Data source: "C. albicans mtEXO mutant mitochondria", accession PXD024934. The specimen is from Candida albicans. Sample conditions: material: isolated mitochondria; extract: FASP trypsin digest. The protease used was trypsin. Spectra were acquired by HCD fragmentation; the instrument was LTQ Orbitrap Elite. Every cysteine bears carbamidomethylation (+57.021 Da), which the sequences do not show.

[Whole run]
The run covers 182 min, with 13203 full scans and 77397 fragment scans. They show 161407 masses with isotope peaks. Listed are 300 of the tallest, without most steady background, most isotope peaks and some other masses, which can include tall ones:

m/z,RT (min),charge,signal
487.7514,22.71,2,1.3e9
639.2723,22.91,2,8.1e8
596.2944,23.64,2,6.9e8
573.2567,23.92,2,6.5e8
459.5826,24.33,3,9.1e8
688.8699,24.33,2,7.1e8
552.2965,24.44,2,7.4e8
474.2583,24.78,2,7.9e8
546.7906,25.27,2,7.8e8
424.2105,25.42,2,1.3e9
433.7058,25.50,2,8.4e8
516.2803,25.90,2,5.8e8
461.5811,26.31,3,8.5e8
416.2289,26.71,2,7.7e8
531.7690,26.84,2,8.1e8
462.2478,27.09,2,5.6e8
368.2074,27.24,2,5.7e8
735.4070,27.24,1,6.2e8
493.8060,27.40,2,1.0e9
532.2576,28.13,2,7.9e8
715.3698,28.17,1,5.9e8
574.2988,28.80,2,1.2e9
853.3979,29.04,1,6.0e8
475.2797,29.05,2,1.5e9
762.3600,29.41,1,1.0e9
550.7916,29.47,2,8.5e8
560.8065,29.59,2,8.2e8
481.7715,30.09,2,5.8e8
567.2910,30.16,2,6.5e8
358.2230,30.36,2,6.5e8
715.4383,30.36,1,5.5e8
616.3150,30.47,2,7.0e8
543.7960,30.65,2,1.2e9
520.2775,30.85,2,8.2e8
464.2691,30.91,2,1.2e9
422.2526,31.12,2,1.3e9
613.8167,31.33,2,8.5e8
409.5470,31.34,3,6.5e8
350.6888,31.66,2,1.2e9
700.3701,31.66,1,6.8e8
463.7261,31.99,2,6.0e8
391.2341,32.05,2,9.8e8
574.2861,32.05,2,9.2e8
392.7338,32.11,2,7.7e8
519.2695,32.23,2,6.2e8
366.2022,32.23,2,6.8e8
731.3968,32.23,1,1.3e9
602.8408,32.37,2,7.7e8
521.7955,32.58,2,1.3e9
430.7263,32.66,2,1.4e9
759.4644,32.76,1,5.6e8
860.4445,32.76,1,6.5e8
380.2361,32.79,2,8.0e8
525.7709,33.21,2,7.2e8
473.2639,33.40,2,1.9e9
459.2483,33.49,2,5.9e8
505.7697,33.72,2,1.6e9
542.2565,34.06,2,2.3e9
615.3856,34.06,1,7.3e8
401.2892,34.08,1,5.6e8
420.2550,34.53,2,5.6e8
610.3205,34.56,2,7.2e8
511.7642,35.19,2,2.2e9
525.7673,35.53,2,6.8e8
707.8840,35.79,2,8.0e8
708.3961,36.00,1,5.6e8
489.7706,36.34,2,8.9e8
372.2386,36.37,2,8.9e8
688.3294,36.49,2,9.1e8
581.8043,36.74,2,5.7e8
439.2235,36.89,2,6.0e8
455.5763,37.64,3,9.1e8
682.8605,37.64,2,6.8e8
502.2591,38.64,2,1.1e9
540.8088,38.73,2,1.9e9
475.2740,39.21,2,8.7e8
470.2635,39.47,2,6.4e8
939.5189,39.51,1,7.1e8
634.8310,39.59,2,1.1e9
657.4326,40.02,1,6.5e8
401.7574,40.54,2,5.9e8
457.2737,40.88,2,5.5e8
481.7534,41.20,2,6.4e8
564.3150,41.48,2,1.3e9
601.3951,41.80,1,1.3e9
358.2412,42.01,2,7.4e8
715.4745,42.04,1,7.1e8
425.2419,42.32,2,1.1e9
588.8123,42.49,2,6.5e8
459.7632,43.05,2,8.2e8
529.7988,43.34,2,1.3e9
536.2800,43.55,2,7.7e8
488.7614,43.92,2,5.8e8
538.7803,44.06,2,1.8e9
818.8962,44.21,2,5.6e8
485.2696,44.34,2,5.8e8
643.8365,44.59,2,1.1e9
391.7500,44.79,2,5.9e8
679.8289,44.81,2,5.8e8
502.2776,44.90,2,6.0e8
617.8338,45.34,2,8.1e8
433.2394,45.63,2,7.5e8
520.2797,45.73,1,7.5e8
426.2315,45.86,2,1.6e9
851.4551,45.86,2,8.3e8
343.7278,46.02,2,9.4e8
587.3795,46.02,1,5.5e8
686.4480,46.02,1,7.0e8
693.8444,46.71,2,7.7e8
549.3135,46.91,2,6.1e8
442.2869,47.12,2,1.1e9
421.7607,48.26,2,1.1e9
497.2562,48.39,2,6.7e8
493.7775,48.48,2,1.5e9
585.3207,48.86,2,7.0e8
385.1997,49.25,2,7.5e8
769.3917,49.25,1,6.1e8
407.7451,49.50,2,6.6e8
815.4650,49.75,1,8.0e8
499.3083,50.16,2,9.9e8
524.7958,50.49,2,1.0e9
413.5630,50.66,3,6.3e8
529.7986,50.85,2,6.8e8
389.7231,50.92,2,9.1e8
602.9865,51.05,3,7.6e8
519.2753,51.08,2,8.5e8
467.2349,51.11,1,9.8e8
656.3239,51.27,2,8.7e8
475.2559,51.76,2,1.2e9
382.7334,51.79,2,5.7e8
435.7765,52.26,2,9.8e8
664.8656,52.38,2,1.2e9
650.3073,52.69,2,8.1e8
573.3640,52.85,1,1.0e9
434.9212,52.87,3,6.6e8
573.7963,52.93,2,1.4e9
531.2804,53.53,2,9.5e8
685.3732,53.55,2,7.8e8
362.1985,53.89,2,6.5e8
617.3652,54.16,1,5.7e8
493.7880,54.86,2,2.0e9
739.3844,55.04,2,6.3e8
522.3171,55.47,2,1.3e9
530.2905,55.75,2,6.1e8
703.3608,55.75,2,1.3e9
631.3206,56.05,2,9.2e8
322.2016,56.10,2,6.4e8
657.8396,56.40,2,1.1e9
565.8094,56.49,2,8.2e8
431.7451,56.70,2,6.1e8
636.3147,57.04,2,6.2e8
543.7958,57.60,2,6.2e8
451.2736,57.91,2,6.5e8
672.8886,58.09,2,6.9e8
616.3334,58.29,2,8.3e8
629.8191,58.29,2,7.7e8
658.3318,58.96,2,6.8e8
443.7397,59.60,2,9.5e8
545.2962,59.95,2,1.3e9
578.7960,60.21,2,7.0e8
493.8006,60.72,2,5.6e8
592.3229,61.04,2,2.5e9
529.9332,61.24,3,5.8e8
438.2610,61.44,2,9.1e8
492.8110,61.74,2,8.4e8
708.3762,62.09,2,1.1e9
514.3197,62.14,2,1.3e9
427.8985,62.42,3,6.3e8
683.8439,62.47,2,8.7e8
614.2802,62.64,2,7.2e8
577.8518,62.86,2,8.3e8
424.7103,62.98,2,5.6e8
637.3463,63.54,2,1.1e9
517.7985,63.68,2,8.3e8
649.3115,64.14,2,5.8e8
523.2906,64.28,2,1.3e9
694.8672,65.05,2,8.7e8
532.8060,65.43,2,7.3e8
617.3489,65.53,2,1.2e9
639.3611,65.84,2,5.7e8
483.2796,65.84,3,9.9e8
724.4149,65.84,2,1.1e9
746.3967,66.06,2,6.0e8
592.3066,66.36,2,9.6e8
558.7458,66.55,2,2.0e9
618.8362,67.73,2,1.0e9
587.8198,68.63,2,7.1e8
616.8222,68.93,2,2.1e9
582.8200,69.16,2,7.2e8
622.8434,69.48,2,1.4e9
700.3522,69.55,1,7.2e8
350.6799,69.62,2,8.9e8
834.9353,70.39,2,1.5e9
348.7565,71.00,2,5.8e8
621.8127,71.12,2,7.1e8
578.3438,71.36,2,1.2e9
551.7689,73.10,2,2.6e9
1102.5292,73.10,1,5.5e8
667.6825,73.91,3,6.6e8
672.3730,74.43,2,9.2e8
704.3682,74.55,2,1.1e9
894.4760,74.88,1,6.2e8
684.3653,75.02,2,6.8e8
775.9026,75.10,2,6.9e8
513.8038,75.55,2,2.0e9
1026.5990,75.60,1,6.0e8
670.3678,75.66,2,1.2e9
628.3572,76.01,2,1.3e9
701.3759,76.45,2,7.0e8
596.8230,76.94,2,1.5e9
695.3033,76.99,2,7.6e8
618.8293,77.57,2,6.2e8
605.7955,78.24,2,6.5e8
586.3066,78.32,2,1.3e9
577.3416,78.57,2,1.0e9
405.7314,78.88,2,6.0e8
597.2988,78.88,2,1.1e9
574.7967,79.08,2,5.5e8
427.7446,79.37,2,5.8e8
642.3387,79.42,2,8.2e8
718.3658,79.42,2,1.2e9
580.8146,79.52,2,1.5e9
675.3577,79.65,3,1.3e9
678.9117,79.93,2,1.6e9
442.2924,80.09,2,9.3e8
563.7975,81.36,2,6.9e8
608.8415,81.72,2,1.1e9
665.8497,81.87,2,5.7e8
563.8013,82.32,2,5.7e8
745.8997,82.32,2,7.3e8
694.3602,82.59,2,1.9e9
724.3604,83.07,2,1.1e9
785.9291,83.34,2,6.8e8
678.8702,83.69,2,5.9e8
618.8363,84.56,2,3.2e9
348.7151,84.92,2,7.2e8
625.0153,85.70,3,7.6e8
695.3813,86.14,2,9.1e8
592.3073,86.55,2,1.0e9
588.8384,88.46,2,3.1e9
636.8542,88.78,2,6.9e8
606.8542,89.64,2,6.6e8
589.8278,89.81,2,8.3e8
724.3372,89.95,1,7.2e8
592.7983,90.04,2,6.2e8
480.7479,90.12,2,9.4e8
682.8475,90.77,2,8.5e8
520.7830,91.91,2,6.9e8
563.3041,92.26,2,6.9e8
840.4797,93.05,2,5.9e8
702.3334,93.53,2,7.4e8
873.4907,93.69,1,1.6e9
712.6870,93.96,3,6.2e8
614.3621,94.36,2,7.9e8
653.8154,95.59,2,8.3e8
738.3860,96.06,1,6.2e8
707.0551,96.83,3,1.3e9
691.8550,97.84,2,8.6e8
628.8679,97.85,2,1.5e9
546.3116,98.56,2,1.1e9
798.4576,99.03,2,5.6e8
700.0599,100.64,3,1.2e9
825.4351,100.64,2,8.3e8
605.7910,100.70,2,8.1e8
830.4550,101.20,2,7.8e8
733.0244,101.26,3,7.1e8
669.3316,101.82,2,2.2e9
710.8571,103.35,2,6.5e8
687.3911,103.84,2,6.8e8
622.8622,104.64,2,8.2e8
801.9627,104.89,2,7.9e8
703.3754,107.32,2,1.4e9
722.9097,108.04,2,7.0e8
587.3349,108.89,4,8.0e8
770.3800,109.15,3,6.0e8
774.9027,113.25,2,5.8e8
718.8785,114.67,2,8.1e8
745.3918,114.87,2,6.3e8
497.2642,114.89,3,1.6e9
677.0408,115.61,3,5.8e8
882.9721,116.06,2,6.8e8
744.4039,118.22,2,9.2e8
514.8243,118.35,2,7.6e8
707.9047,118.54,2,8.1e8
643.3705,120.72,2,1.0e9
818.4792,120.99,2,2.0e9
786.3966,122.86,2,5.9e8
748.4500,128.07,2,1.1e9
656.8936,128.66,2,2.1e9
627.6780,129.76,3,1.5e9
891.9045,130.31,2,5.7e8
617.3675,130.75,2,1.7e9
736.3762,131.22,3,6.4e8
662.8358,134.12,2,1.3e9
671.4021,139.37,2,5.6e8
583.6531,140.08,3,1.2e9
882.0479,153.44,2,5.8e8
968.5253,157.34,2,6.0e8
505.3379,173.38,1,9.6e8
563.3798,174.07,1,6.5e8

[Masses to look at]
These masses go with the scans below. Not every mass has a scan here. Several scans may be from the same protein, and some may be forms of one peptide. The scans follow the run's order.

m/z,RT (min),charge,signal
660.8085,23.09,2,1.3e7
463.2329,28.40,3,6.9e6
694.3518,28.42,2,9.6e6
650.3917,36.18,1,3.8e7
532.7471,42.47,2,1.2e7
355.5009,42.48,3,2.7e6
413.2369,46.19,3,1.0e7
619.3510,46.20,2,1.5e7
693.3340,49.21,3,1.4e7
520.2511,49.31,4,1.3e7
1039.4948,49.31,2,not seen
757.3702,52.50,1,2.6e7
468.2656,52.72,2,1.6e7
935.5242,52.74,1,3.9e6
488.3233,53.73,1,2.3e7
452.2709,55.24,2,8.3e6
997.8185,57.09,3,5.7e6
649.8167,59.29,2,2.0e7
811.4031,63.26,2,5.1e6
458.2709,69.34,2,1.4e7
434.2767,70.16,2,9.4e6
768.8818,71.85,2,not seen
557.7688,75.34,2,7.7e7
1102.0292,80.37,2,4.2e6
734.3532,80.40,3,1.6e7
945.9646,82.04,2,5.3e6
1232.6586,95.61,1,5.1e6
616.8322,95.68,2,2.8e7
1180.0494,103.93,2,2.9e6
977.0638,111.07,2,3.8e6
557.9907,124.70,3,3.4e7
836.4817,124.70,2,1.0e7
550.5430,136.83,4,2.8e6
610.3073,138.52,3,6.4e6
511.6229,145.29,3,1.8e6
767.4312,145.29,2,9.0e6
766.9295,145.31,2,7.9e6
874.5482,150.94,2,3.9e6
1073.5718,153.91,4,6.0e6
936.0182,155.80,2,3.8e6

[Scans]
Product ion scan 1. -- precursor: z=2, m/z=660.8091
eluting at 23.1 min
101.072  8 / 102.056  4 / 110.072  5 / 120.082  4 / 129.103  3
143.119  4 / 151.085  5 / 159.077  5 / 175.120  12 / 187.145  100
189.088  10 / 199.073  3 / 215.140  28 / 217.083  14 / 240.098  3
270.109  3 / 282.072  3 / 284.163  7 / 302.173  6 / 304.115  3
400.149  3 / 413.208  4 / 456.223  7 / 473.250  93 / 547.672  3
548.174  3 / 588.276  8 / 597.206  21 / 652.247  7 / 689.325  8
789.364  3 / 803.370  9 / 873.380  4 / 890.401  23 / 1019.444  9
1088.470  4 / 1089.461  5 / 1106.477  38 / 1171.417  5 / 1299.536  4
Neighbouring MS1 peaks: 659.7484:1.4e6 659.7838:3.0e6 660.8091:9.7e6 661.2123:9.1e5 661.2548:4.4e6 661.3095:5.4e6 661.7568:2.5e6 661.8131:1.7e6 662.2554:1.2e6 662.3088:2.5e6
Sequence: TLSESNTDPSNR (99%)
Identified fragments: a(2) 187.15 | y(4) 473.25 | y(10) 1106.48 | b(2) 215.14 | y(8) 890.40 | int. SE 217.08 | y(1) 175.12 | int. SE-CO 189.09 | y(7) 803.37 | y(9) 1019.44 | y(5) 588.28 | y(6) 689.33 | b(3)-H2O 284.16 | y(4)-NH3 456.22 | b(3) 302.17 | immonium E 102.06 | y(10)-H2O 1088.47 | y(8)-NH3 873.38 | b(4)-H2O 413.21 | int. SE-H2O 199.07 | int. SES 304.12

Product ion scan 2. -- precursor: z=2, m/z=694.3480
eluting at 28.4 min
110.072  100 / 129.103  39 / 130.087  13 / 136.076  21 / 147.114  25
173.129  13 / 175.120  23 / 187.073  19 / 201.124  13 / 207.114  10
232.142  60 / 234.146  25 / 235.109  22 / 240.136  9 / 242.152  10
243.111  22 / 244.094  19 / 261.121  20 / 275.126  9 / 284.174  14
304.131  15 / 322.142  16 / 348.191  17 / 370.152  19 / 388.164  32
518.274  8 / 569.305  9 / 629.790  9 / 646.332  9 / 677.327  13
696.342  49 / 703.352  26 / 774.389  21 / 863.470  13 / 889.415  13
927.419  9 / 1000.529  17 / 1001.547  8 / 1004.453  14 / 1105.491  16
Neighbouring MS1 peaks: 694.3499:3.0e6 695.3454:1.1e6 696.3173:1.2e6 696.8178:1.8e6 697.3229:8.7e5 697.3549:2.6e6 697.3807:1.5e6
Sequence: SYHHGTMLLNSK (99%)
Identified fragments: immonium H 110.07 | y(1)-H2O 129.10 | b(3) 388.16 | y(1) 147.11 | y(2) 234.15 | immonium Y 136.08 | b(3)-H2O 370.15 | y(9) 1000.53 | y(3) 348.19 | y(8) 863.47 | y(1)-NH3 130.09 | b(8) 927.42

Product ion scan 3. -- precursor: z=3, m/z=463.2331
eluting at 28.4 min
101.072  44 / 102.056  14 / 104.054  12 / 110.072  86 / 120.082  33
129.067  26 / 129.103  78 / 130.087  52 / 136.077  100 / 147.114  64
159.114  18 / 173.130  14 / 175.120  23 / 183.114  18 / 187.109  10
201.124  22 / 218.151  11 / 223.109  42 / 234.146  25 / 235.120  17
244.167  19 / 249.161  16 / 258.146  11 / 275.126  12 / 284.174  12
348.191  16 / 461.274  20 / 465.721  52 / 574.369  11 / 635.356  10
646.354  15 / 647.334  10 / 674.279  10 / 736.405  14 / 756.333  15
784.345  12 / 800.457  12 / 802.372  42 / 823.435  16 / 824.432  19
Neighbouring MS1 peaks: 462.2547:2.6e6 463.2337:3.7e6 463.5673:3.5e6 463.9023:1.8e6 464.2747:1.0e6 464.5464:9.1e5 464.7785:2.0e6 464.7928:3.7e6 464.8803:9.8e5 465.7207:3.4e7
Same neutral mass as scan 2, in a different charge state and at about the same time. Recurring here: scan 2's y(1), y(2) and y(3).
Sequence: SYHHGTMLLNSK (90%)
Identified fragments: immonium Y 136.08 | immonium H 110.07 | y(1)-H2O 129.10 | y(1) 147.11 | y(1)-NH3 130.09 | a(2) 223.11 | y(2) 234.15 | y(4) 461.27 | y(3) 348.19 | immonium M 104.05

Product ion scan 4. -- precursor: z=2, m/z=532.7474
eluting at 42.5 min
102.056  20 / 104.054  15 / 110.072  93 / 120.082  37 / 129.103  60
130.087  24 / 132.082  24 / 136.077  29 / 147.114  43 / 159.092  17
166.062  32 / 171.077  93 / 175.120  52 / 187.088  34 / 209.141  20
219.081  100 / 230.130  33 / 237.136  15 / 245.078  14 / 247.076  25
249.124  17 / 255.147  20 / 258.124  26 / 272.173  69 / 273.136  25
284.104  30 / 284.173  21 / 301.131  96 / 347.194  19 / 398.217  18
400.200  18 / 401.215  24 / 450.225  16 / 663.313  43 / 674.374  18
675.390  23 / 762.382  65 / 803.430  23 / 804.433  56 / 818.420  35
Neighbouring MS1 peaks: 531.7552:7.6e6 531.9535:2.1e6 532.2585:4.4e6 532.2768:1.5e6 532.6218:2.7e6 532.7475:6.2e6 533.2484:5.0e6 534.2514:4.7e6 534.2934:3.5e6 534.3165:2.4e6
Sequence: DMSSFVNHK (99%)
Identified fragments: a(2) 219.08 | immonium H 110.07 | y(1)-H2O 129.10 | y(1) 147.11 | immonium F 120.08 | y(7) 818.42 | b(2) 247.08 | y(1)-NH3 130.09 | y(2) 284.17 | y(3) 398.22 | immonium M 104.05
Likely also present: YHVFDEPR/2 at m/z 531.76, with y(1) 175.12 | y(2) 272.17 | b(2) 301.13 | b(3) 400.20 | y(3) 401.22 | y(5) 663.31 | y(6) 762.38

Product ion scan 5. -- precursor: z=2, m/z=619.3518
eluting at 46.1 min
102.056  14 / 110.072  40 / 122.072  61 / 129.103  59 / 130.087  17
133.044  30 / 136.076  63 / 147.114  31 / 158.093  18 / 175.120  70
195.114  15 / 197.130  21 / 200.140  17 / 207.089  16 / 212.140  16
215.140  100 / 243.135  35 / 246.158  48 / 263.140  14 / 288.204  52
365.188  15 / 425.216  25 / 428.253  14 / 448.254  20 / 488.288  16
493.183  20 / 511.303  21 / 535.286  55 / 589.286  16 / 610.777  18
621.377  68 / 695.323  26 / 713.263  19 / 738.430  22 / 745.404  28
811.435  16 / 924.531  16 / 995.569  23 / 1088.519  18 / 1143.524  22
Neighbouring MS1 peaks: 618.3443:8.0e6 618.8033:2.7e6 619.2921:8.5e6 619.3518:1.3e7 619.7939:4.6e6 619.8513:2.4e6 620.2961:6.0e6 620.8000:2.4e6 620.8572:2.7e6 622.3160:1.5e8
Sequence: ELASVNLHQVK (99%)
Identified fragments: a(2) 215.14 | y(1)-H2O 129.10 | immonium H 110.07 | b(2) 243.14 | y(1) 147.11 | y(9) 995.57 | y(6) 738.43 | y(4) 511.30 | y(1)-NH3 130.09 | y(8) 924.53 | a(1) 102.06

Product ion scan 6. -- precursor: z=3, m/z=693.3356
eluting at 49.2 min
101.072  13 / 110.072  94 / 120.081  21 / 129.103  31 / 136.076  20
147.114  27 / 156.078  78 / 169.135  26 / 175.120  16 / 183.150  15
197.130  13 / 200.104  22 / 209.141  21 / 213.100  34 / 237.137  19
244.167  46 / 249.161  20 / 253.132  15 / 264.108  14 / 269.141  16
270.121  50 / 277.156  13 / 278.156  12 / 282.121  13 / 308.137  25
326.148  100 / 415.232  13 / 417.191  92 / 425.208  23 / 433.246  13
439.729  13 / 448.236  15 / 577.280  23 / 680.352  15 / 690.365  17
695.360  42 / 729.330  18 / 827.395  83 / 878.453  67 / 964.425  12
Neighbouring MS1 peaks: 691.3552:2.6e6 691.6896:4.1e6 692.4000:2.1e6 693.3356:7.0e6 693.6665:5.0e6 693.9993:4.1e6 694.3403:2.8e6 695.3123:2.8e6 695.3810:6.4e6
Sequence: STHVPVGDDQSQHLELCR (90%)
Identified fragments: b(3) 326.15 | immonium H 110.07 | y(14)²⁺ 827.40 | b(3)-H2O 308.14 | y(4) 577.28 | y(12)²⁺ 729.33 | y(5) 690.37 | y(1) 175.12 | y(3) 448.24 | immonium Q 101.07

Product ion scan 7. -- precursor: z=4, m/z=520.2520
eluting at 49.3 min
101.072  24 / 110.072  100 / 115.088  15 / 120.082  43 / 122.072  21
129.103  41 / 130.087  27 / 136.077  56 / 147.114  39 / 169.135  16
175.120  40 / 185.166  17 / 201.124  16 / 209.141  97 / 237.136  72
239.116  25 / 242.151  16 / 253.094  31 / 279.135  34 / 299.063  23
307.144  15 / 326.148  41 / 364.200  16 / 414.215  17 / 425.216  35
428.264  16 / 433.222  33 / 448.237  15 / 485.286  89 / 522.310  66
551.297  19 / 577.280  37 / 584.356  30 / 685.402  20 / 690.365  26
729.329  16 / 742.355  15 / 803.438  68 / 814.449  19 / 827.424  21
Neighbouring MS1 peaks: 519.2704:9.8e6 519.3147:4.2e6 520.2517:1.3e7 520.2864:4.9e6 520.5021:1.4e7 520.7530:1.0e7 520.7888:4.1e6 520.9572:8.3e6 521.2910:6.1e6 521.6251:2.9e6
Same neutral mass as scan 6, in a different charge state and at about the same time. The peaks in common include that scan's b(3), y(1), y(3), y(4), y(5) and y(12)²⁺.
Sequence: STHVPVGDDQSQHLELCR (90%)
Identified fragments: immonium H 110.07 | b(3) 326.15 | y(1) 175.12 | y(4) 577.28 | b(4) 425.22 | y(5) 690.37 | immonium Q 101.07 | y(6) 827.42 | y(6)²⁺ 414.22 | y(12)²⁺ 729.33 | b(14)-H2O²⁺ 742.36 | y(3) 448.24

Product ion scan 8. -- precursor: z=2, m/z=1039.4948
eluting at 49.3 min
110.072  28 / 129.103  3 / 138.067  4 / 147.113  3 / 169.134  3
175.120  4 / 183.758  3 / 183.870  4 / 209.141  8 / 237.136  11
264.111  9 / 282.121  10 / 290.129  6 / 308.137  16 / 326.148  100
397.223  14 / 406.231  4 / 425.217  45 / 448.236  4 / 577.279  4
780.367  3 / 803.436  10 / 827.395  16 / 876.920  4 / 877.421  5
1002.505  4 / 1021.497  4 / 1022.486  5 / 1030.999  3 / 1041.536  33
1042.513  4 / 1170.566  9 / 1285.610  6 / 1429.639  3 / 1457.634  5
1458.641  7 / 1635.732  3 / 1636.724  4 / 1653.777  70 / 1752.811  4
Same neutral mass as scan 7, at another charge and at about the same time. The peaks in common include scan 7's b(3), b(4), y(1), y(3) and y(4).
Sequence: STHVPVGDDQSQHLELCR (99%)
Identified fragments: b(3) 326.15 | y(14) 1653.78 | b(4) 425.22 | immonium H 110.07 | y(14)²⁺ 827.40 | b(3)-H2O 308.14 | a(4) 397.22 | int. HV 237.14 | y(9) 1170.57 | int. HV-CO 209.14 | y(12)+i 1458.64 | y(10) 1285.61 | y(15)²⁺+i 877.42 | y(12) 1457.63 | y(8) 1042.51 | y(4) 577.28 | y(1) 175.12 | y(14)-NH3 1636.72 | y(15)²⁺ 876.92 | y(3) 448.24

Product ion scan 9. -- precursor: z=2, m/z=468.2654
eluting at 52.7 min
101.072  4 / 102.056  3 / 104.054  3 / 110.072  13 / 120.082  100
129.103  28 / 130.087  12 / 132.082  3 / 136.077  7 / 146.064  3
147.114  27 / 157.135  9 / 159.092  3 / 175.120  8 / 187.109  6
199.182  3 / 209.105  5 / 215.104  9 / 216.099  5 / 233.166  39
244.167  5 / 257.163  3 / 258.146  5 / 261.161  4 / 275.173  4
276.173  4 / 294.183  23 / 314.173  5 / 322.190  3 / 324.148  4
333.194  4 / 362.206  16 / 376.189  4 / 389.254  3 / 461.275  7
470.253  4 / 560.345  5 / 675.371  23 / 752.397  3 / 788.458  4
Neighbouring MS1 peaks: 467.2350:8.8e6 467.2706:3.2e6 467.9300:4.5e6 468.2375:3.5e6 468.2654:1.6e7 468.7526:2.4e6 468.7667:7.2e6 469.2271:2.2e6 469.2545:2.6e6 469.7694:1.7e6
Sequence: FIDVVSQK (99%)
Identified fragments: immonium F 120.08 | a(2) 233.17 | y(1)-H2O 129.10 | y(1) 147.11 | y(6) 675.37 | y(3) 362.21 | y(1)-NH3 130.09 | int. DV 215.10 | y(4) 461.28 | int. VS 187.11 | int. DVV 314.17 | y(5) 560.35 | int. SQ 216.10 | y(2)-NH3 258.15 | b(2) 261.16 | b(3) 376.19 | y(7) 788.46 | y(2) 275.17 | immonium Q 101.07 | y(2)-H2O 257.16

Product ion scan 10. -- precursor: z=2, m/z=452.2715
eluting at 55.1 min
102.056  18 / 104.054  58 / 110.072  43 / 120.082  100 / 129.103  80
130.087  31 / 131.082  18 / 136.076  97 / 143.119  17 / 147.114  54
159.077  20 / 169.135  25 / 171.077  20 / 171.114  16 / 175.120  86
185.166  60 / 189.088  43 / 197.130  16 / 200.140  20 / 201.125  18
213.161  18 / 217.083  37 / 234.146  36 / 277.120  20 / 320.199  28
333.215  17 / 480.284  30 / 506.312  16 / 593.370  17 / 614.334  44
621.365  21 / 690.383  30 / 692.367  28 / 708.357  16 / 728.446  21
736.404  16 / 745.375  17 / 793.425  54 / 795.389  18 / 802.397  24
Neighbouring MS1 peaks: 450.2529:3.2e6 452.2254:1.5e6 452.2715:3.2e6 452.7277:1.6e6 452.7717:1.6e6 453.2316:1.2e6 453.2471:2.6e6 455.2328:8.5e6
Sequence: NPVIFVSK (95%)
Identified fragments: immonium F 120.08 | y(1)-H2O 129.10 | y(1) 147.11 | y(2) 234.15 | y(1)-NH3 130.09 | y(4) 480.28 | y(3) 333.22 | y(5) 593.37

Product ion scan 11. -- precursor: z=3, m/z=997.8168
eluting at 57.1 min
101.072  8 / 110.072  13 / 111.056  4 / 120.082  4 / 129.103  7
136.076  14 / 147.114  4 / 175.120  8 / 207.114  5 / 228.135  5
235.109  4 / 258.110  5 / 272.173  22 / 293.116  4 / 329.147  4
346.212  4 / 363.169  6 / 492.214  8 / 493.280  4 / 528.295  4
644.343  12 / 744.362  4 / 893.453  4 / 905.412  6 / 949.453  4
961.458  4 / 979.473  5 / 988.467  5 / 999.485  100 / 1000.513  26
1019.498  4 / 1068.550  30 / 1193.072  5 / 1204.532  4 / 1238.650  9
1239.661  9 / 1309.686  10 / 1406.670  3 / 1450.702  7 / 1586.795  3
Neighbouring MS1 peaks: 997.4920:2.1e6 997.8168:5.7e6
Sequence: YAQEINAYHN[+0.9840]PNQHAGLPINSEQPQR as its M+1 isotope (45%); or YAQEINAYHNPNQHAGLPINSEQPQR as its M+2 isotope (30%); or YAQEINAYHNPN[+0.9840]QHAGLPINSEQPQR as its M+1 isotope (10%); or other (15%)
Deamidation and a 13C precursor both add about 1 Da.
Identified fragments (best match): y(9) 1068.55 | immonium Y 136.08 | immonium H 110.07 | y(12) 1309.69 | y(11)+i 1239.66 | y(11) 1238.65 | immonium Q 101.07 | b(4) 492.21 | y(1) 175.12 | b(16)²⁺ 905.41 | b(3) 363.17 | a(2) 207.11 | y(18)²⁺ 1019.50 | y(16)²⁺ 893.45 | int. AQE 329.15 | y(6) 744.36 | y(4) 528.30 | b(2) 235.11

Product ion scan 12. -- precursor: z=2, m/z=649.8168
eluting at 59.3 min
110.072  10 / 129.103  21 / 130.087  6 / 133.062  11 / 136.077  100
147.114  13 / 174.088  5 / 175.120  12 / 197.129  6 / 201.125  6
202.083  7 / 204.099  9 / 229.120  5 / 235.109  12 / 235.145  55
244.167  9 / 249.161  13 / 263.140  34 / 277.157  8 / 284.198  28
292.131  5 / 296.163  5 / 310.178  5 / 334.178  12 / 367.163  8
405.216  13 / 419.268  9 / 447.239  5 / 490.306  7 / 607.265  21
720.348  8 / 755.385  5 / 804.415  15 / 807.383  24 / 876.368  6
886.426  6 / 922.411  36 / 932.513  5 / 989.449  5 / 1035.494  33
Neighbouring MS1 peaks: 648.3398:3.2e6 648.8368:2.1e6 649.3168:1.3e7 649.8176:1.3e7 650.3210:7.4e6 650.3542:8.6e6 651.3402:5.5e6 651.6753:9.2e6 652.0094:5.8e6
Sequence: VYLDSICSQGR as its M+1 isotope (99%)
Identified fragments: immonium Y 136.08 | a(2) 235.15 | y(8) 922.41 | b(2) 263.14 | y(9) 1035.49 | y(7) 807.38 | y(5) 607.27 | int. YL-CO 249.16 | y(1) 175.12 | y(6) 720.35 | int. YL 277.16 | int. SI 201.13 | int. LD 229.12

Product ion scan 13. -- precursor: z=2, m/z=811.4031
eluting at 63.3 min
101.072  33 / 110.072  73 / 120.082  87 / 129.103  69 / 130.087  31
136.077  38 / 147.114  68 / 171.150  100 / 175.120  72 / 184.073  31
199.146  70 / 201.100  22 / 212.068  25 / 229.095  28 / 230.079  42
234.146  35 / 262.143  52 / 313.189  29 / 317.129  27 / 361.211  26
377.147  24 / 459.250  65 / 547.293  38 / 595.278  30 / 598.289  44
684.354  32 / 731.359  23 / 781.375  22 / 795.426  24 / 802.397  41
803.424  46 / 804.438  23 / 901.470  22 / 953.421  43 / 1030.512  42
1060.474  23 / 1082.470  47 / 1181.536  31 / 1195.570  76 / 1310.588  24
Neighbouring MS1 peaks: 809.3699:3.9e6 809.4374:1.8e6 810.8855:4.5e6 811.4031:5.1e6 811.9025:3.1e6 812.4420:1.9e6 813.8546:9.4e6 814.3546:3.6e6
Sequence: VVNNPNNWHWVDK (99%)
Identified fragments: a(2) 171.15 | y(9) 1195.57 | immonium H 110.07 | b(2) 199.15 | y(1)-H2O 129.10 | y(1) 147.11 | y(2) 262.14 | y(9)²⁺ 598.29 | p-H2O²⁺ 802.40 | y(4) 547.29 | y(5) 684.35 | y(1)-NH3 130.09 | b(3) 313.19 | int. NN 229.10 | y(3) 361.21 | int. NN-CO 201.10

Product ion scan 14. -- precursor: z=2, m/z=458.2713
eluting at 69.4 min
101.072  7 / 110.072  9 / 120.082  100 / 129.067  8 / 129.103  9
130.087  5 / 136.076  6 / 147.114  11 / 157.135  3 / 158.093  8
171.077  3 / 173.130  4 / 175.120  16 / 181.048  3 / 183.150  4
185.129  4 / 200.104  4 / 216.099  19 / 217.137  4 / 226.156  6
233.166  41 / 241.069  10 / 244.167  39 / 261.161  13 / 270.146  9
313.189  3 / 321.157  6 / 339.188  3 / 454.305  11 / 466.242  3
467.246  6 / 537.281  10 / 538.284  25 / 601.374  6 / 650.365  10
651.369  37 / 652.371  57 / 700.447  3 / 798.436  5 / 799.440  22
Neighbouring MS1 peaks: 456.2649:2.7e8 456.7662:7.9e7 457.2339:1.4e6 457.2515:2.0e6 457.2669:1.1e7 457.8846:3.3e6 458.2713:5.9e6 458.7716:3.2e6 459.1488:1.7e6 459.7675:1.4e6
Sequence: TNVFPLPK (99%)
Identified fragments: immonium F 120.08 | y(2) 244.17 | b(2) 216.10 | y(4) 454.31 | y(1) 147.11 | y(1)-H2O 129.10 | y(2)-H2O 226.16 | y(5) 601.37 | y(1)-NH3 130.09 | y(6) 700.45

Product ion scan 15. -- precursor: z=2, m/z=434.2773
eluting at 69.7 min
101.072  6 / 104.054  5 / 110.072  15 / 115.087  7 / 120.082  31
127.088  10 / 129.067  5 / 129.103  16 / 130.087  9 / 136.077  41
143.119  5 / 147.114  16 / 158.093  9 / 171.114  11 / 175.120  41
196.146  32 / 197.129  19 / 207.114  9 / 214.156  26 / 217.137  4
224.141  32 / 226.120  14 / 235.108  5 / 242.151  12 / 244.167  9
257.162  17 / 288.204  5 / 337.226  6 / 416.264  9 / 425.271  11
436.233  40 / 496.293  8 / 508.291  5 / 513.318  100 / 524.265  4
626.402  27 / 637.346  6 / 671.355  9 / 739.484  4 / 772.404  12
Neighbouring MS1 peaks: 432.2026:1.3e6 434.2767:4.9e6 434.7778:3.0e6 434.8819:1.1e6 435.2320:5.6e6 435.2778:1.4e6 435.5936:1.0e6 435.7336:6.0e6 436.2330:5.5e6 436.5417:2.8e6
Sequence: QLIPQLR (99%)
Identified fragments: y(4) 513.32 | y(1) 175.12 | b(2)-H2O 224.14 | y(5) 626.40 | a(2) 214.16 | y(4)²⁺ 257.16 | int. PQ 226.12 | b(2) 242.15 | p-H2O²⁺ 425.27 | y(3) 416.26 | y(1)-NH3 158.09 | y(4)-NH3 496.29 | a(1) 101.07 | b(3)-H2O 337.23 | y(2) 288.20 | y(6) 739.48

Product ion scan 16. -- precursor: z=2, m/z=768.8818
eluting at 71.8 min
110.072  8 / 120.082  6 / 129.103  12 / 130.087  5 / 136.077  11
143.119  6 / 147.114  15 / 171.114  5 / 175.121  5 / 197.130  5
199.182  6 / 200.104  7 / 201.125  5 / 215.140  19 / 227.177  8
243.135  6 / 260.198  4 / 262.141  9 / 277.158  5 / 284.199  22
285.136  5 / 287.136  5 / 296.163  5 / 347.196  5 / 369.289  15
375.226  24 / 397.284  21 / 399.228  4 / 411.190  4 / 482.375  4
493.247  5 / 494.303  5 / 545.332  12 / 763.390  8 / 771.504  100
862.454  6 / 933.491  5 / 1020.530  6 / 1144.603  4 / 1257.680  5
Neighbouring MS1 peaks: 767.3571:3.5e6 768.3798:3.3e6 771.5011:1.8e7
Sequence: AQSMTSAGQAAAMALK (90%)
Identified fragments: y(1) 147.11 | y(1)-H2O 129.10 | b(2) 200.10 | y(1)-NH3 130.09 | b(3) 287.14 | y(2) 260.20

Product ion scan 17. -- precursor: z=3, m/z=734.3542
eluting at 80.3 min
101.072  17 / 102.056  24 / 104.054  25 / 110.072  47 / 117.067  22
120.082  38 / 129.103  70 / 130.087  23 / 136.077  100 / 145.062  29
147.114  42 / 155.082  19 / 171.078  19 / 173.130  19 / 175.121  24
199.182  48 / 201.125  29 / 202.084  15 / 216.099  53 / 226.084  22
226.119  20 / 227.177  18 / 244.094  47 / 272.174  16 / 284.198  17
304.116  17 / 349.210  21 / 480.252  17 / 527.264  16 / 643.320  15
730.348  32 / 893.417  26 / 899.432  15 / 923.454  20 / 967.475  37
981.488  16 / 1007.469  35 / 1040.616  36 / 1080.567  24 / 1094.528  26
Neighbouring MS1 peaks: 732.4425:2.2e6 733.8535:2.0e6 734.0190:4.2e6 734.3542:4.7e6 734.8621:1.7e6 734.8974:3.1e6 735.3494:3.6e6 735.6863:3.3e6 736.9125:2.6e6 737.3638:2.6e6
Sequence: SGGGTVVHDLGNVNYSYMTTK as its M+1 isotope (99%)
Identified fragments: immonium Y 136.08 | y(1)-H2O 129.10 | int. GGT 216.10 | immonium H 110.07 | y(1) 147.11 | y(6) 730.35 | b(2) 145.06 | int. TV 201.13 | b(12) 1094.53 | y(7) 893.42 | immonium M 104.05 | y(1)-NH3 130.09 | a(2) 117.07 | y(3) 349.21 | int. TV-CO 173.13 | y(4) 480.25 | y(5) 643.32 | b(3) 202.08

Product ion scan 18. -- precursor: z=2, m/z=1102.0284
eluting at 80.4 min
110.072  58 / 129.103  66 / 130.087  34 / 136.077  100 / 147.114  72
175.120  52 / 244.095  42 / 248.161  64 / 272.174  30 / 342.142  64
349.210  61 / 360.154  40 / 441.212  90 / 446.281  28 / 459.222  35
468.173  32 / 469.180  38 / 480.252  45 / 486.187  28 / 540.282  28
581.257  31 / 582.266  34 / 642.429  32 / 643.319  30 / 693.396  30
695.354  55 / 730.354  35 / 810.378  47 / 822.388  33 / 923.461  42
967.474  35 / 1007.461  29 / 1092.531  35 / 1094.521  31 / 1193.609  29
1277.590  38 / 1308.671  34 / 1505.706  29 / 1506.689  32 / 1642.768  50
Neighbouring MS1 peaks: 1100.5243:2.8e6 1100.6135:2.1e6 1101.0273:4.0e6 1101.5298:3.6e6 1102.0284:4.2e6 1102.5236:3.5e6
Sequence: SGGGTVVHDLGNVNYSYMTTK as its M+3 isotope (99%)
Identified fragments: immonium Y 136.08 | b(6)-H2O 441.21 | y(1) 147.11 | y(1)-H2O 129.10 | y(2) 248.16 | b(5)-H2O 342.14 | y(3) 349.21 | immonium H 110.07 | b(8) 695.35 | y(14) 1642.77 | b(9) 810.38 | y(4) 480.25 | b(10) 923.46 | b(5) 360.15 | y(11) 1277.59 | b(6) 459.22 | y(6) 730.35 | y(1)-NH3 130.09 | b(12) 1094.52 | y(5) 643.32 | y(8) 1007.46 | b(13) 1193.61 | y(13) 1505.71 | b(7)-H2O 540.28

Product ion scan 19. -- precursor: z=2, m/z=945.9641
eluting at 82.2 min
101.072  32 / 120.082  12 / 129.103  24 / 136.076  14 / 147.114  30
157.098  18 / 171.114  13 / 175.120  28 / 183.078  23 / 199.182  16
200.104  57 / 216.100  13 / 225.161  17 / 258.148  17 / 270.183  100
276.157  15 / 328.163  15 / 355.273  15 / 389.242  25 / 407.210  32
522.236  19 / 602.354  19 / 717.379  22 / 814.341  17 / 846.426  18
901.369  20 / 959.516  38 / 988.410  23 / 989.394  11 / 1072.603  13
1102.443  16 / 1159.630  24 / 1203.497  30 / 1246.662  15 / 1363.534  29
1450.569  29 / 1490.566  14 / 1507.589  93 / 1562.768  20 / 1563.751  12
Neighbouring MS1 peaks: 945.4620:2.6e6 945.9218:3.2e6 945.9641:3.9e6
Sequence: AQQSDNSSILEDNVLEK as its M+1 isotope (99%)
Identified fragments: b(2) 200.10 | y(8) 959.52 | immonium Q 101.07 | y(1) 147.11 | y(3) 389.24 | y(1)-H2O 129.10 | y(10) 1159.63 | b(2)-NH3 183.08 | y(6) 717.38 | y(14) 1562.77 | y(5) 602.35 | y(7) 846.43 | y(2)-H2O 258.15 | b(3) 328.16 | y(11) 1246.66 | y(2) 276.16 | y(9) 1072.60

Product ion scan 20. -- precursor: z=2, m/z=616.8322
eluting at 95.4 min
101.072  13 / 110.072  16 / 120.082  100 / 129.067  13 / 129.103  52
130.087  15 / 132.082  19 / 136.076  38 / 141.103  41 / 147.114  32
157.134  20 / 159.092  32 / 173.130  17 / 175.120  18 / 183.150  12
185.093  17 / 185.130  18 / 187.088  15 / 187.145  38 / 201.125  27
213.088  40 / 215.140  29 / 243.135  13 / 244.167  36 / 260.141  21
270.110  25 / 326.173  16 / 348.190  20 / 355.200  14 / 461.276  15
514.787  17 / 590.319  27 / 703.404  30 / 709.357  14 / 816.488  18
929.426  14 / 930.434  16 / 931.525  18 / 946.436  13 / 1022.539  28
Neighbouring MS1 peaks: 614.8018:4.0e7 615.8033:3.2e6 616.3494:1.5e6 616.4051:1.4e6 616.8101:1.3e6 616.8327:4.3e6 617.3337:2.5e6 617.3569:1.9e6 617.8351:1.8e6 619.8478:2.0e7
Sequence: FGPDLIEINSK (99%)
Identified fragments: immonium F 120.08 | y(1)-H2O 129.10 | y(1) 147.11 | y(6) 703.40 | y(5) 590.32 | int. GPD 270.11 | y(3) 348.19 | y(8) 931.53 | y(7) 816.49 | y(9)²⁺ 514.79 | int. PDL 326.17 | y(1)-NH3 130.09 | b(2)-H2O 187.09 | y(4) 461.28

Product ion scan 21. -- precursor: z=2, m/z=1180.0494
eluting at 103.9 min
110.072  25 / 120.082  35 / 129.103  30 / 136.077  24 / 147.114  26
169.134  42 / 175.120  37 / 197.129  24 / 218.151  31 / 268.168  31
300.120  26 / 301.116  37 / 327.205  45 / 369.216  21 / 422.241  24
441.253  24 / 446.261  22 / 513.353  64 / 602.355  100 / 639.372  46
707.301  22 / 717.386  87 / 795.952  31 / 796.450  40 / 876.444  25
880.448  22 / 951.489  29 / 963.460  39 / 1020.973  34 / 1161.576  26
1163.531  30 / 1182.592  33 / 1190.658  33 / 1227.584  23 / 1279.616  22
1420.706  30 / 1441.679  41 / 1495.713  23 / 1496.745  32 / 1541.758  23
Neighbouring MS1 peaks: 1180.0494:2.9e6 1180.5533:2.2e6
Sequence: SDPVATSCVYVTDSPEDIQFK as its M+1 isotope (65%); or other (35%)
Identified fragments: y(12) 1441.68 | y(8) 963.46 | immonium F 120.08 | y(18)-H2O²⁺ 1020.97 | int. PVA 268.17 | y(1)-H2O 129.10 | y(1) 147.11 | b(3) 300.12 | y(7) 876.44 | y(3) 422.24 | immonium Y 136.08 | int. PVAT 369.22

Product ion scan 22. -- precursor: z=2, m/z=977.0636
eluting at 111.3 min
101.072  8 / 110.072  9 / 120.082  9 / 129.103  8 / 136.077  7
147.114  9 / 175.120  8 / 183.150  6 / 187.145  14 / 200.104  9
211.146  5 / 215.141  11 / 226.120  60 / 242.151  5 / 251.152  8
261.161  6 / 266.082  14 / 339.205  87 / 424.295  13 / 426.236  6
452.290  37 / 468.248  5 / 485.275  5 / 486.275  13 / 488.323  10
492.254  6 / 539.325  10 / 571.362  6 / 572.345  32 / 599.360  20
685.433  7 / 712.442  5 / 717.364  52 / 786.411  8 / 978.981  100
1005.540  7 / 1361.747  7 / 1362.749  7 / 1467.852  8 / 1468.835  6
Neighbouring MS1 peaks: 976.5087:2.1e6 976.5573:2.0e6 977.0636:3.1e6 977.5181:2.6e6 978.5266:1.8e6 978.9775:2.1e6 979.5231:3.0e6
Sequence: TIAQAPLQETTIIPQLSK as its M+1 isotope (80%); or other (20%)
Identified fragments: y(5) 572.35 | a(2) 187.15 | b(2) 215.14 | y(1) 147.11 | y(1)-H2O 129.10 | immonium Q 101.07 | y(13) 1467.85 | y(6) 685.43 | b(5) 485.28 | b(5)-NH3 468.25

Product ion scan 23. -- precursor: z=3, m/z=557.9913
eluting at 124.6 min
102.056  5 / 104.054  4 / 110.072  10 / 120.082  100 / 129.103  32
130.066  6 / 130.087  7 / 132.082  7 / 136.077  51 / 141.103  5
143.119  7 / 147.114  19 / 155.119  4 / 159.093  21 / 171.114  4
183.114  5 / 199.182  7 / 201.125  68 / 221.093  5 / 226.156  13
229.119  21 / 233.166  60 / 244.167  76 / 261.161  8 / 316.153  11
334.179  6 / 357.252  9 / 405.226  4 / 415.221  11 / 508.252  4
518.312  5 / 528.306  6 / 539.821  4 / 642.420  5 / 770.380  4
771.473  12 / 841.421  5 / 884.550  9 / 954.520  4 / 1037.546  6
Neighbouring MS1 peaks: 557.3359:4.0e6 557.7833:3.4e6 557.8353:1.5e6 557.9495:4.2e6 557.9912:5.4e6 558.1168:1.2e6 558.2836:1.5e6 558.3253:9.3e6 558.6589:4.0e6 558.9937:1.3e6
Sequence: FIYGIADLHAITIPK (90%)
Identified fragments: immonium F 120.08 | y(2) 244.17 | int. DL-CO 201.13 | a(2) 233.17 | immonium Y 136.08 | y(1)-H2O 129.10 | int. DL 229.12 | y(1) 147.11 | y(2)-H2O 226.16 | immonium H 110.07 | y(3) 357.25 | b(2) 261.16 | int. GI-CO 143.12 | y(1)-NH3 130.09 | int. IYG 334.18 | int. YG 221.09 | y(6) 642.42 | int. GI 171.11 | y(10)²⁺ 539.82

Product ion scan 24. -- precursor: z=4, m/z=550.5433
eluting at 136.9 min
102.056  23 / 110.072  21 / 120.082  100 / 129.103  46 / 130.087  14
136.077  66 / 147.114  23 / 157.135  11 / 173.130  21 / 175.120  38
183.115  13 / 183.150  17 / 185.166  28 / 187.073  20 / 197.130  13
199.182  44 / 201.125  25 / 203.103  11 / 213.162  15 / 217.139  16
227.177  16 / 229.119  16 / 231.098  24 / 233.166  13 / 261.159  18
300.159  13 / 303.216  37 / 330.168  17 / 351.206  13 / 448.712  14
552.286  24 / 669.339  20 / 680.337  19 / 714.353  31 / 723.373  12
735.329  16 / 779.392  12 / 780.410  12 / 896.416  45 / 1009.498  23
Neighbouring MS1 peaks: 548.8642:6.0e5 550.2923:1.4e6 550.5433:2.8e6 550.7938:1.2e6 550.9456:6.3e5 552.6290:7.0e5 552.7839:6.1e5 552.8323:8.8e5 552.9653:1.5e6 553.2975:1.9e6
Sequence: QLKDYVTEVIISEFDDKR as its M+1 isotope (90%)
Identified fragments: immonium F 120.08 | immonium Y 136.08 | y(7) 896.42 | y(1) 175.12 | y(2) 303.22 | y(8) 1009.50 | immonium E 102.06 | y(5) 680.34 | int. VTE 330.17 | y(7)²⁺ 448.71

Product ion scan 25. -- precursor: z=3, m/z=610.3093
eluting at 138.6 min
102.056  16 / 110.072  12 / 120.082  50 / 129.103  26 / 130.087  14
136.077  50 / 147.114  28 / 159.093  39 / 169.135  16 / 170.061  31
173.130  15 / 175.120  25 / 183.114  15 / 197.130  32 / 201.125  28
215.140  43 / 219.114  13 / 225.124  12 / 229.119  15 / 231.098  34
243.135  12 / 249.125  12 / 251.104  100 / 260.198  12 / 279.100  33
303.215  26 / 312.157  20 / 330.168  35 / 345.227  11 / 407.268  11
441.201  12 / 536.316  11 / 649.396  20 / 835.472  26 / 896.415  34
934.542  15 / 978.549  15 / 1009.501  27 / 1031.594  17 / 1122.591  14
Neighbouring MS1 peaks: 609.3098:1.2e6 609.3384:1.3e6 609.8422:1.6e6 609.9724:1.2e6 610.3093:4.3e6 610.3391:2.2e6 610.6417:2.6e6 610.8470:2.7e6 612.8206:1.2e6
Sequence: DYVTEVIISEFDDKR (90%)
Identified fragments: a(2) 251.10 | immonium F 120.08 | immonium Y 136.08 | int. VTE 330.17 | y(7) 896.42 | b(2) 279.10 | y(8) 1009.50 | y(2) 303.22 | y(1) 175.12 | int. VTE-H2O 312.16 | immonium E 102.06 | y(9) 1122.59

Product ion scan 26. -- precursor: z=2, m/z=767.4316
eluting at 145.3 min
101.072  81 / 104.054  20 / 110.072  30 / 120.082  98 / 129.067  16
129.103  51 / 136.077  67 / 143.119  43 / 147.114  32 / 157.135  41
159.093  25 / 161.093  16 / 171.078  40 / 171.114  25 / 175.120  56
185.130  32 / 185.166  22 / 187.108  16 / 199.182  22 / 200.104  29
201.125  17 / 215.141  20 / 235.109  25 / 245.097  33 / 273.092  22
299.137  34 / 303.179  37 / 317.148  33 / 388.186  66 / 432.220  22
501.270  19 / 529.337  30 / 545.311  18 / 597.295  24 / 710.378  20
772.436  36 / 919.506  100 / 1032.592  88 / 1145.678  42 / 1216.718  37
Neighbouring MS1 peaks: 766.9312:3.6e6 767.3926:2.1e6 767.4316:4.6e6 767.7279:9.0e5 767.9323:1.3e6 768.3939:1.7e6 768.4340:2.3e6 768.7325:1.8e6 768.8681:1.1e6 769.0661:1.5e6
Sequence: STQALLFNLLEQR as its M+1 isotope (99%)
Identified fragments: y(7) 919.51 | immonium F 120.08 | y(8) 1032.59 | immonium Q 101.07 | b(4) 388.19 | y(1) 175.12 | y(9) 1145.68 | int. AL-CO 157.14 | b(2)-H2O 171.08 | y(2) 303.18 | y(10) 1216.72 | y(6) 772.44 | b(3)-H2O 299.14 | b(3) 317.15 | int. AL 185.13 | int. QA 200.10 | y(3) 432.22 | b(5) 501.27 | y(4) 545.31 | a(2) 161.09

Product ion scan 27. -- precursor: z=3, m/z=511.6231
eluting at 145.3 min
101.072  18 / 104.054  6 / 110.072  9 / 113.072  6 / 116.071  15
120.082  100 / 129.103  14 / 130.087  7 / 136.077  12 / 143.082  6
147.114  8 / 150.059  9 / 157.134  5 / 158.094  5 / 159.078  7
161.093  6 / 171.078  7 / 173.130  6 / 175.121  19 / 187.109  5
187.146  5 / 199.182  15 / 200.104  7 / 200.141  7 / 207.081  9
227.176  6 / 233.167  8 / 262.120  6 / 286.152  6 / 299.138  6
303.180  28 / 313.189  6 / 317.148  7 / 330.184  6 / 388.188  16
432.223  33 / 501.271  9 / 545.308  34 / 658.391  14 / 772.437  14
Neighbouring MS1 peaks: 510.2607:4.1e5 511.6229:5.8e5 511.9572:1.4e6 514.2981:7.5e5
Sequence: STQALLFNLLEQR (99%)
Identified fragments: immonium F 120.08 | y(4) 545.31 | y(3) 432.22 | y(2) 303.18 | y(1) 175.12 | immonium Q 101.07 | b(4) 388.19 | int. LL-CO 199.18 | y(6) 772.44 | y(5) 658.39 | b(5) 501.27 | b(2)-H2O 171.08 | int. QA 200.10 | b(3) 317.15 | int. FN 262.12 | int. QAL 313.19 | int. LL 227.18 | a(2) 161.09 | y(2)-NH3 286.15 | b(3)-H2O 299.14 | y(1)-NH3 158.09

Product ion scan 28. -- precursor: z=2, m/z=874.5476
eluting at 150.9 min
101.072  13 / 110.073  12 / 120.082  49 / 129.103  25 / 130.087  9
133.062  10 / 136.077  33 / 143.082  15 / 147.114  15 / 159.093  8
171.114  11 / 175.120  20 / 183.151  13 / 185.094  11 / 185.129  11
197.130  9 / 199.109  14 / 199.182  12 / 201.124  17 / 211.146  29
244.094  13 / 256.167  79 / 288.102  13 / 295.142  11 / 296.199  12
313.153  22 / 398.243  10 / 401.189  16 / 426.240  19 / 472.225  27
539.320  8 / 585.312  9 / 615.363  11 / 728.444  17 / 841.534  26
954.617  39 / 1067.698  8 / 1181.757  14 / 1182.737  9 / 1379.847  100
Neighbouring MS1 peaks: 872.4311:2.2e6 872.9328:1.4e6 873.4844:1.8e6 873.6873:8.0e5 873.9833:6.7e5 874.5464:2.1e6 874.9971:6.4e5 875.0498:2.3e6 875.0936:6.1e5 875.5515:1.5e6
Sequence: AAILPTNIILLQNVVR (99%)
Identified fragments: y(12) 1379.85 | b(3) 256.17 | y(8) 954.62 | int. LP 211.15 | y(7) 841.53 | int. PTN 313.15 | y(1) 175.12 | int. LPTN 426.24 | y(6) 728.44 | b(2) 143.08 | y(10) 1181.76 | int. PT 199.11 | int. LP-CO 183.15 | immonium Q 101.07 | int. AI 185.13 | y(5) 615.36 | int. PT-CO 171.11 | int. PTN-H2O 295.14 | y(9) 1067.70 | int. PTNII 539.32

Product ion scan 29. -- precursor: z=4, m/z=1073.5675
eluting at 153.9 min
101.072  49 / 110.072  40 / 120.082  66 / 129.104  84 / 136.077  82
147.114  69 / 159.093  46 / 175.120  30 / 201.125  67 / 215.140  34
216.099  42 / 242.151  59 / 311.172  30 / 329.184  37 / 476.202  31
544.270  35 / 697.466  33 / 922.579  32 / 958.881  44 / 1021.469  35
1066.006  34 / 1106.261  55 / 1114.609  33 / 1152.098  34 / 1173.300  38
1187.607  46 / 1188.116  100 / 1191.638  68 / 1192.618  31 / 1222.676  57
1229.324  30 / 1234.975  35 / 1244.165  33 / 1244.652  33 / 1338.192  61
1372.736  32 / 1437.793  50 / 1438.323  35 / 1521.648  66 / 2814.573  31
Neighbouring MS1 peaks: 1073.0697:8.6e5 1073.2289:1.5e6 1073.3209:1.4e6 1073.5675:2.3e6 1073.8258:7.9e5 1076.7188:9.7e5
Sequence: ATTDSIQGSIYYDPIERPGVSN[+0.9840]LINIVSGISNKPVDEVVK as its M+2 isotope (20%); or ATTDSIQGSIYYDPIERPGVSNLIN[+0.9840]IVSGISNKPVDEVVK as its M+2 isotope (20%); or ATTDSIQGSIYYDPIERPGVSNLINIVSGISN[+0.9840]KPVDEVVK as its M+2 isotope (15%); or other (45%)
Identified fragments (best match): y(1)-H2O 129.10 | immonium Y 136.08 | y(1) 147.11 | y(33)³⁺ 1191.64 | y(27)²⁺ 1437.79 | immonium Q 101.07 | y(27)³⁺ 958.88 | int. SIQ 329.18 | y(10) 1114.61 | b(5) 476.20 | int. SIQ-H2O 311.17

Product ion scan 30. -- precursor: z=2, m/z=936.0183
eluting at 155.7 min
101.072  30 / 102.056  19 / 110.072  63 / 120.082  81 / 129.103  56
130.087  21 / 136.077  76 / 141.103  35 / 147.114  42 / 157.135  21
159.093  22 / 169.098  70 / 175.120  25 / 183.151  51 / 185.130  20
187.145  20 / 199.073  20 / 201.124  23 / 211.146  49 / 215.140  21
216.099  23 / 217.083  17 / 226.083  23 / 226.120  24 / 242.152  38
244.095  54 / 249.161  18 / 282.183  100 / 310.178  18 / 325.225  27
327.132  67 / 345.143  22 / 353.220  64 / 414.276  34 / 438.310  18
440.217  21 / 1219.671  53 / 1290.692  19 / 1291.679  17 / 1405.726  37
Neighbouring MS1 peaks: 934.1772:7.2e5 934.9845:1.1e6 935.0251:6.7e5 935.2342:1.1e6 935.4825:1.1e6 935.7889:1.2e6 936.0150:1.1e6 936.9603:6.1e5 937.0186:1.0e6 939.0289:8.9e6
Sequence: APLAIDAPLLQDLTEYK (99%)
Identified fragments: b(3) 282.18 | immonium Y 136.08 | b(2) 169.10 | b(4) 353.22 | y(1)-H2O 129.10 | y(10) 1219.67 | y(1) 147.11 | y(12) 1405.73 | a(2) 141.10 | immonium Q 101.07 | a(4) 325.23 | y(1)-NH3 130.09 | immonium E 102.06 | y(11) 1290.69 | y(2) 310.18

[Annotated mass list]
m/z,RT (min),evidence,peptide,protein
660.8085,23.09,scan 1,TLSESNTDPSNR,MSW1
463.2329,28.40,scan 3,SYHHGTMLLNSK,Putative lipoate-protein ligase A (A0A1D8PQ09)
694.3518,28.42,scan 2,SYHHGTMLLNSK,Putative lipoate-protein ligase A (A0A1D8PQ09)
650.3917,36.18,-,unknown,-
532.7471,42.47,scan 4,DMSSFVNHK,MSW1
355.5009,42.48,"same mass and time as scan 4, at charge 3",DMSSFVNHK,MSW1
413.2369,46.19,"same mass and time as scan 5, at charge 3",ELASVNLHQVK,MSW1
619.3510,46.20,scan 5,ELASVNLHQVK,MSW1
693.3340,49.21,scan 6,STHVPVGDDQSQHLELCR,MSW1
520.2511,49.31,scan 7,STHVPVGDDQSQHLELCR,MSW1
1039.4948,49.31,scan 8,STHVPVGDDQSQHLELCR,MSW1
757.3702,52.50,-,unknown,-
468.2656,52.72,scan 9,FIDVVSQK,Putative lipoate-protein ligase A (A0A1D8PQ09)
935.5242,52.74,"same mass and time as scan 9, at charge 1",FIDVVSQK,Putative lipoate-protein ligase A (A0A1D8PQ09)
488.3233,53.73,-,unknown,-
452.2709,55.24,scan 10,NPVIFVSK,Putative lipoate-protein ligase A (A0A1D8PQ09)
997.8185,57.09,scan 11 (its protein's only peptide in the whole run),YAQEINAYHN[+0.9840]PNQHAGLPINSEQPQR as its M+1 isotope (uncertain),MSC3 (rests on one peptide)
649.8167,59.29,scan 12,VYLDSICSQGR as its M+1 isotope,MSW1
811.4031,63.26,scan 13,VVNNPNNWHWVDK,AHA1
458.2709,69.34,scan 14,TNVFPLPK,MSW1
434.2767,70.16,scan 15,QLIPQLR,AHA1
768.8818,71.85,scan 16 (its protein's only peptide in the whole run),AQSMTSAGQAAAMALK,MSC3 (rests on one peptide)
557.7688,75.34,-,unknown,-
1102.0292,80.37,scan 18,SGGGTVVHDLGNVNYSYMTTK as its M+3 isotope,Putative lipoate-protein ligase A (A0A1D8PQ09)
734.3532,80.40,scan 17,SGGGTVVHDLGNVNYSYMTTK as its M+1 isotope,Putative lipoate-protein ligase A (A0A1D8PQ09)
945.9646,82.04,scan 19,AQQSDNSSILEDNVLEK as its M+1 isotope,MSW1
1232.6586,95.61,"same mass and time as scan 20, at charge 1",FGPDLIEINSK,AHA1
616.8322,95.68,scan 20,FGPDLIEINSK,AHA1
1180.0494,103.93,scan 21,SDPVATSCVYVTDSPEDIQFK as its M+1 isotope (uncertain),"MSW1, if the peptide is right"
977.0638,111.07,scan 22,TIAQAPLQETTIIPQLSK as its M+1 isotope (uncertain),"Putative lipoate-protein ligase A (A0A1D8PQ09), if the peptide is right"
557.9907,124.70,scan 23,FIYGIADLHAITIPK,MSW1
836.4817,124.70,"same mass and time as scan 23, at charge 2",FIYGIADLHAITIPK,MSW1
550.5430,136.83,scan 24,QLKDYVTEVIISEFDDKR as its M+1 isotope,MSW1
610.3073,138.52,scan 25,DYVTEVIISEFDDKR,MSW1
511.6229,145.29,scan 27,STQALLFNLLEQR,SDA1
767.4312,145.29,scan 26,STQALLFNLLEQR as its M+1 isotope,SDA1
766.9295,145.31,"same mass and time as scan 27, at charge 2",STQALLFNLLEQR,SDA1
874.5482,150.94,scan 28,AAILPTNIILLQNVVR,SDA1
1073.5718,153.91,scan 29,ATTDSIQGSIYYDPIERPGVSN[+0.9840]LINIVSGISNKPVDEVVK as its M+2 isotope (only a guess),"MSW1, if the peptide is right"
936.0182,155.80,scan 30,APLAIDAPLLQDLTEYK,SDA1

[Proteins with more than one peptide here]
- Scans 1, 4, 5, 6, 7, 8, 12, 14, 19, 23, 24 and 25: 10 peptides of Tryptophan--tRNA ligase, mitochondrial (MSW1, Q5AG80). These scans cover residues 83-109, 172-188, 209-226, 238-245, 331-357, 368-378 and 383-393 of its 399 residues. Scans 21 and 29 may belong here too.
- Scans 2, 3, 9, 10, 17 and 18: 4 peptides of Putative lipoate-protein ligase A (CAALFM_C602900CA, A0A1D8PQ09). These scans cover residues 89-96, 166-186, 243-254 and 295-302 of its 453 residues. Scan 22 may belong here too.
- Scans 11 and 16: 2 peptides of Uncharacterized protein (MSC3, A0A1D8PQS3). These scans cover residues 20-61 of its 1094 residues.
- Scans 13, 15 and 20: 3 peptides of Aha1p (AHA1, A0A1D8PU72). These scans cover residues 2-14, 124-130 and 136-146 of its 346 residues.
- Scans 26, 27, 28 and 30: 3 peptides of Protein SDA1 (SDA1, Q59PR7). These scans cover residues 7-22, 170-182 and 419-435 of its 759 residues.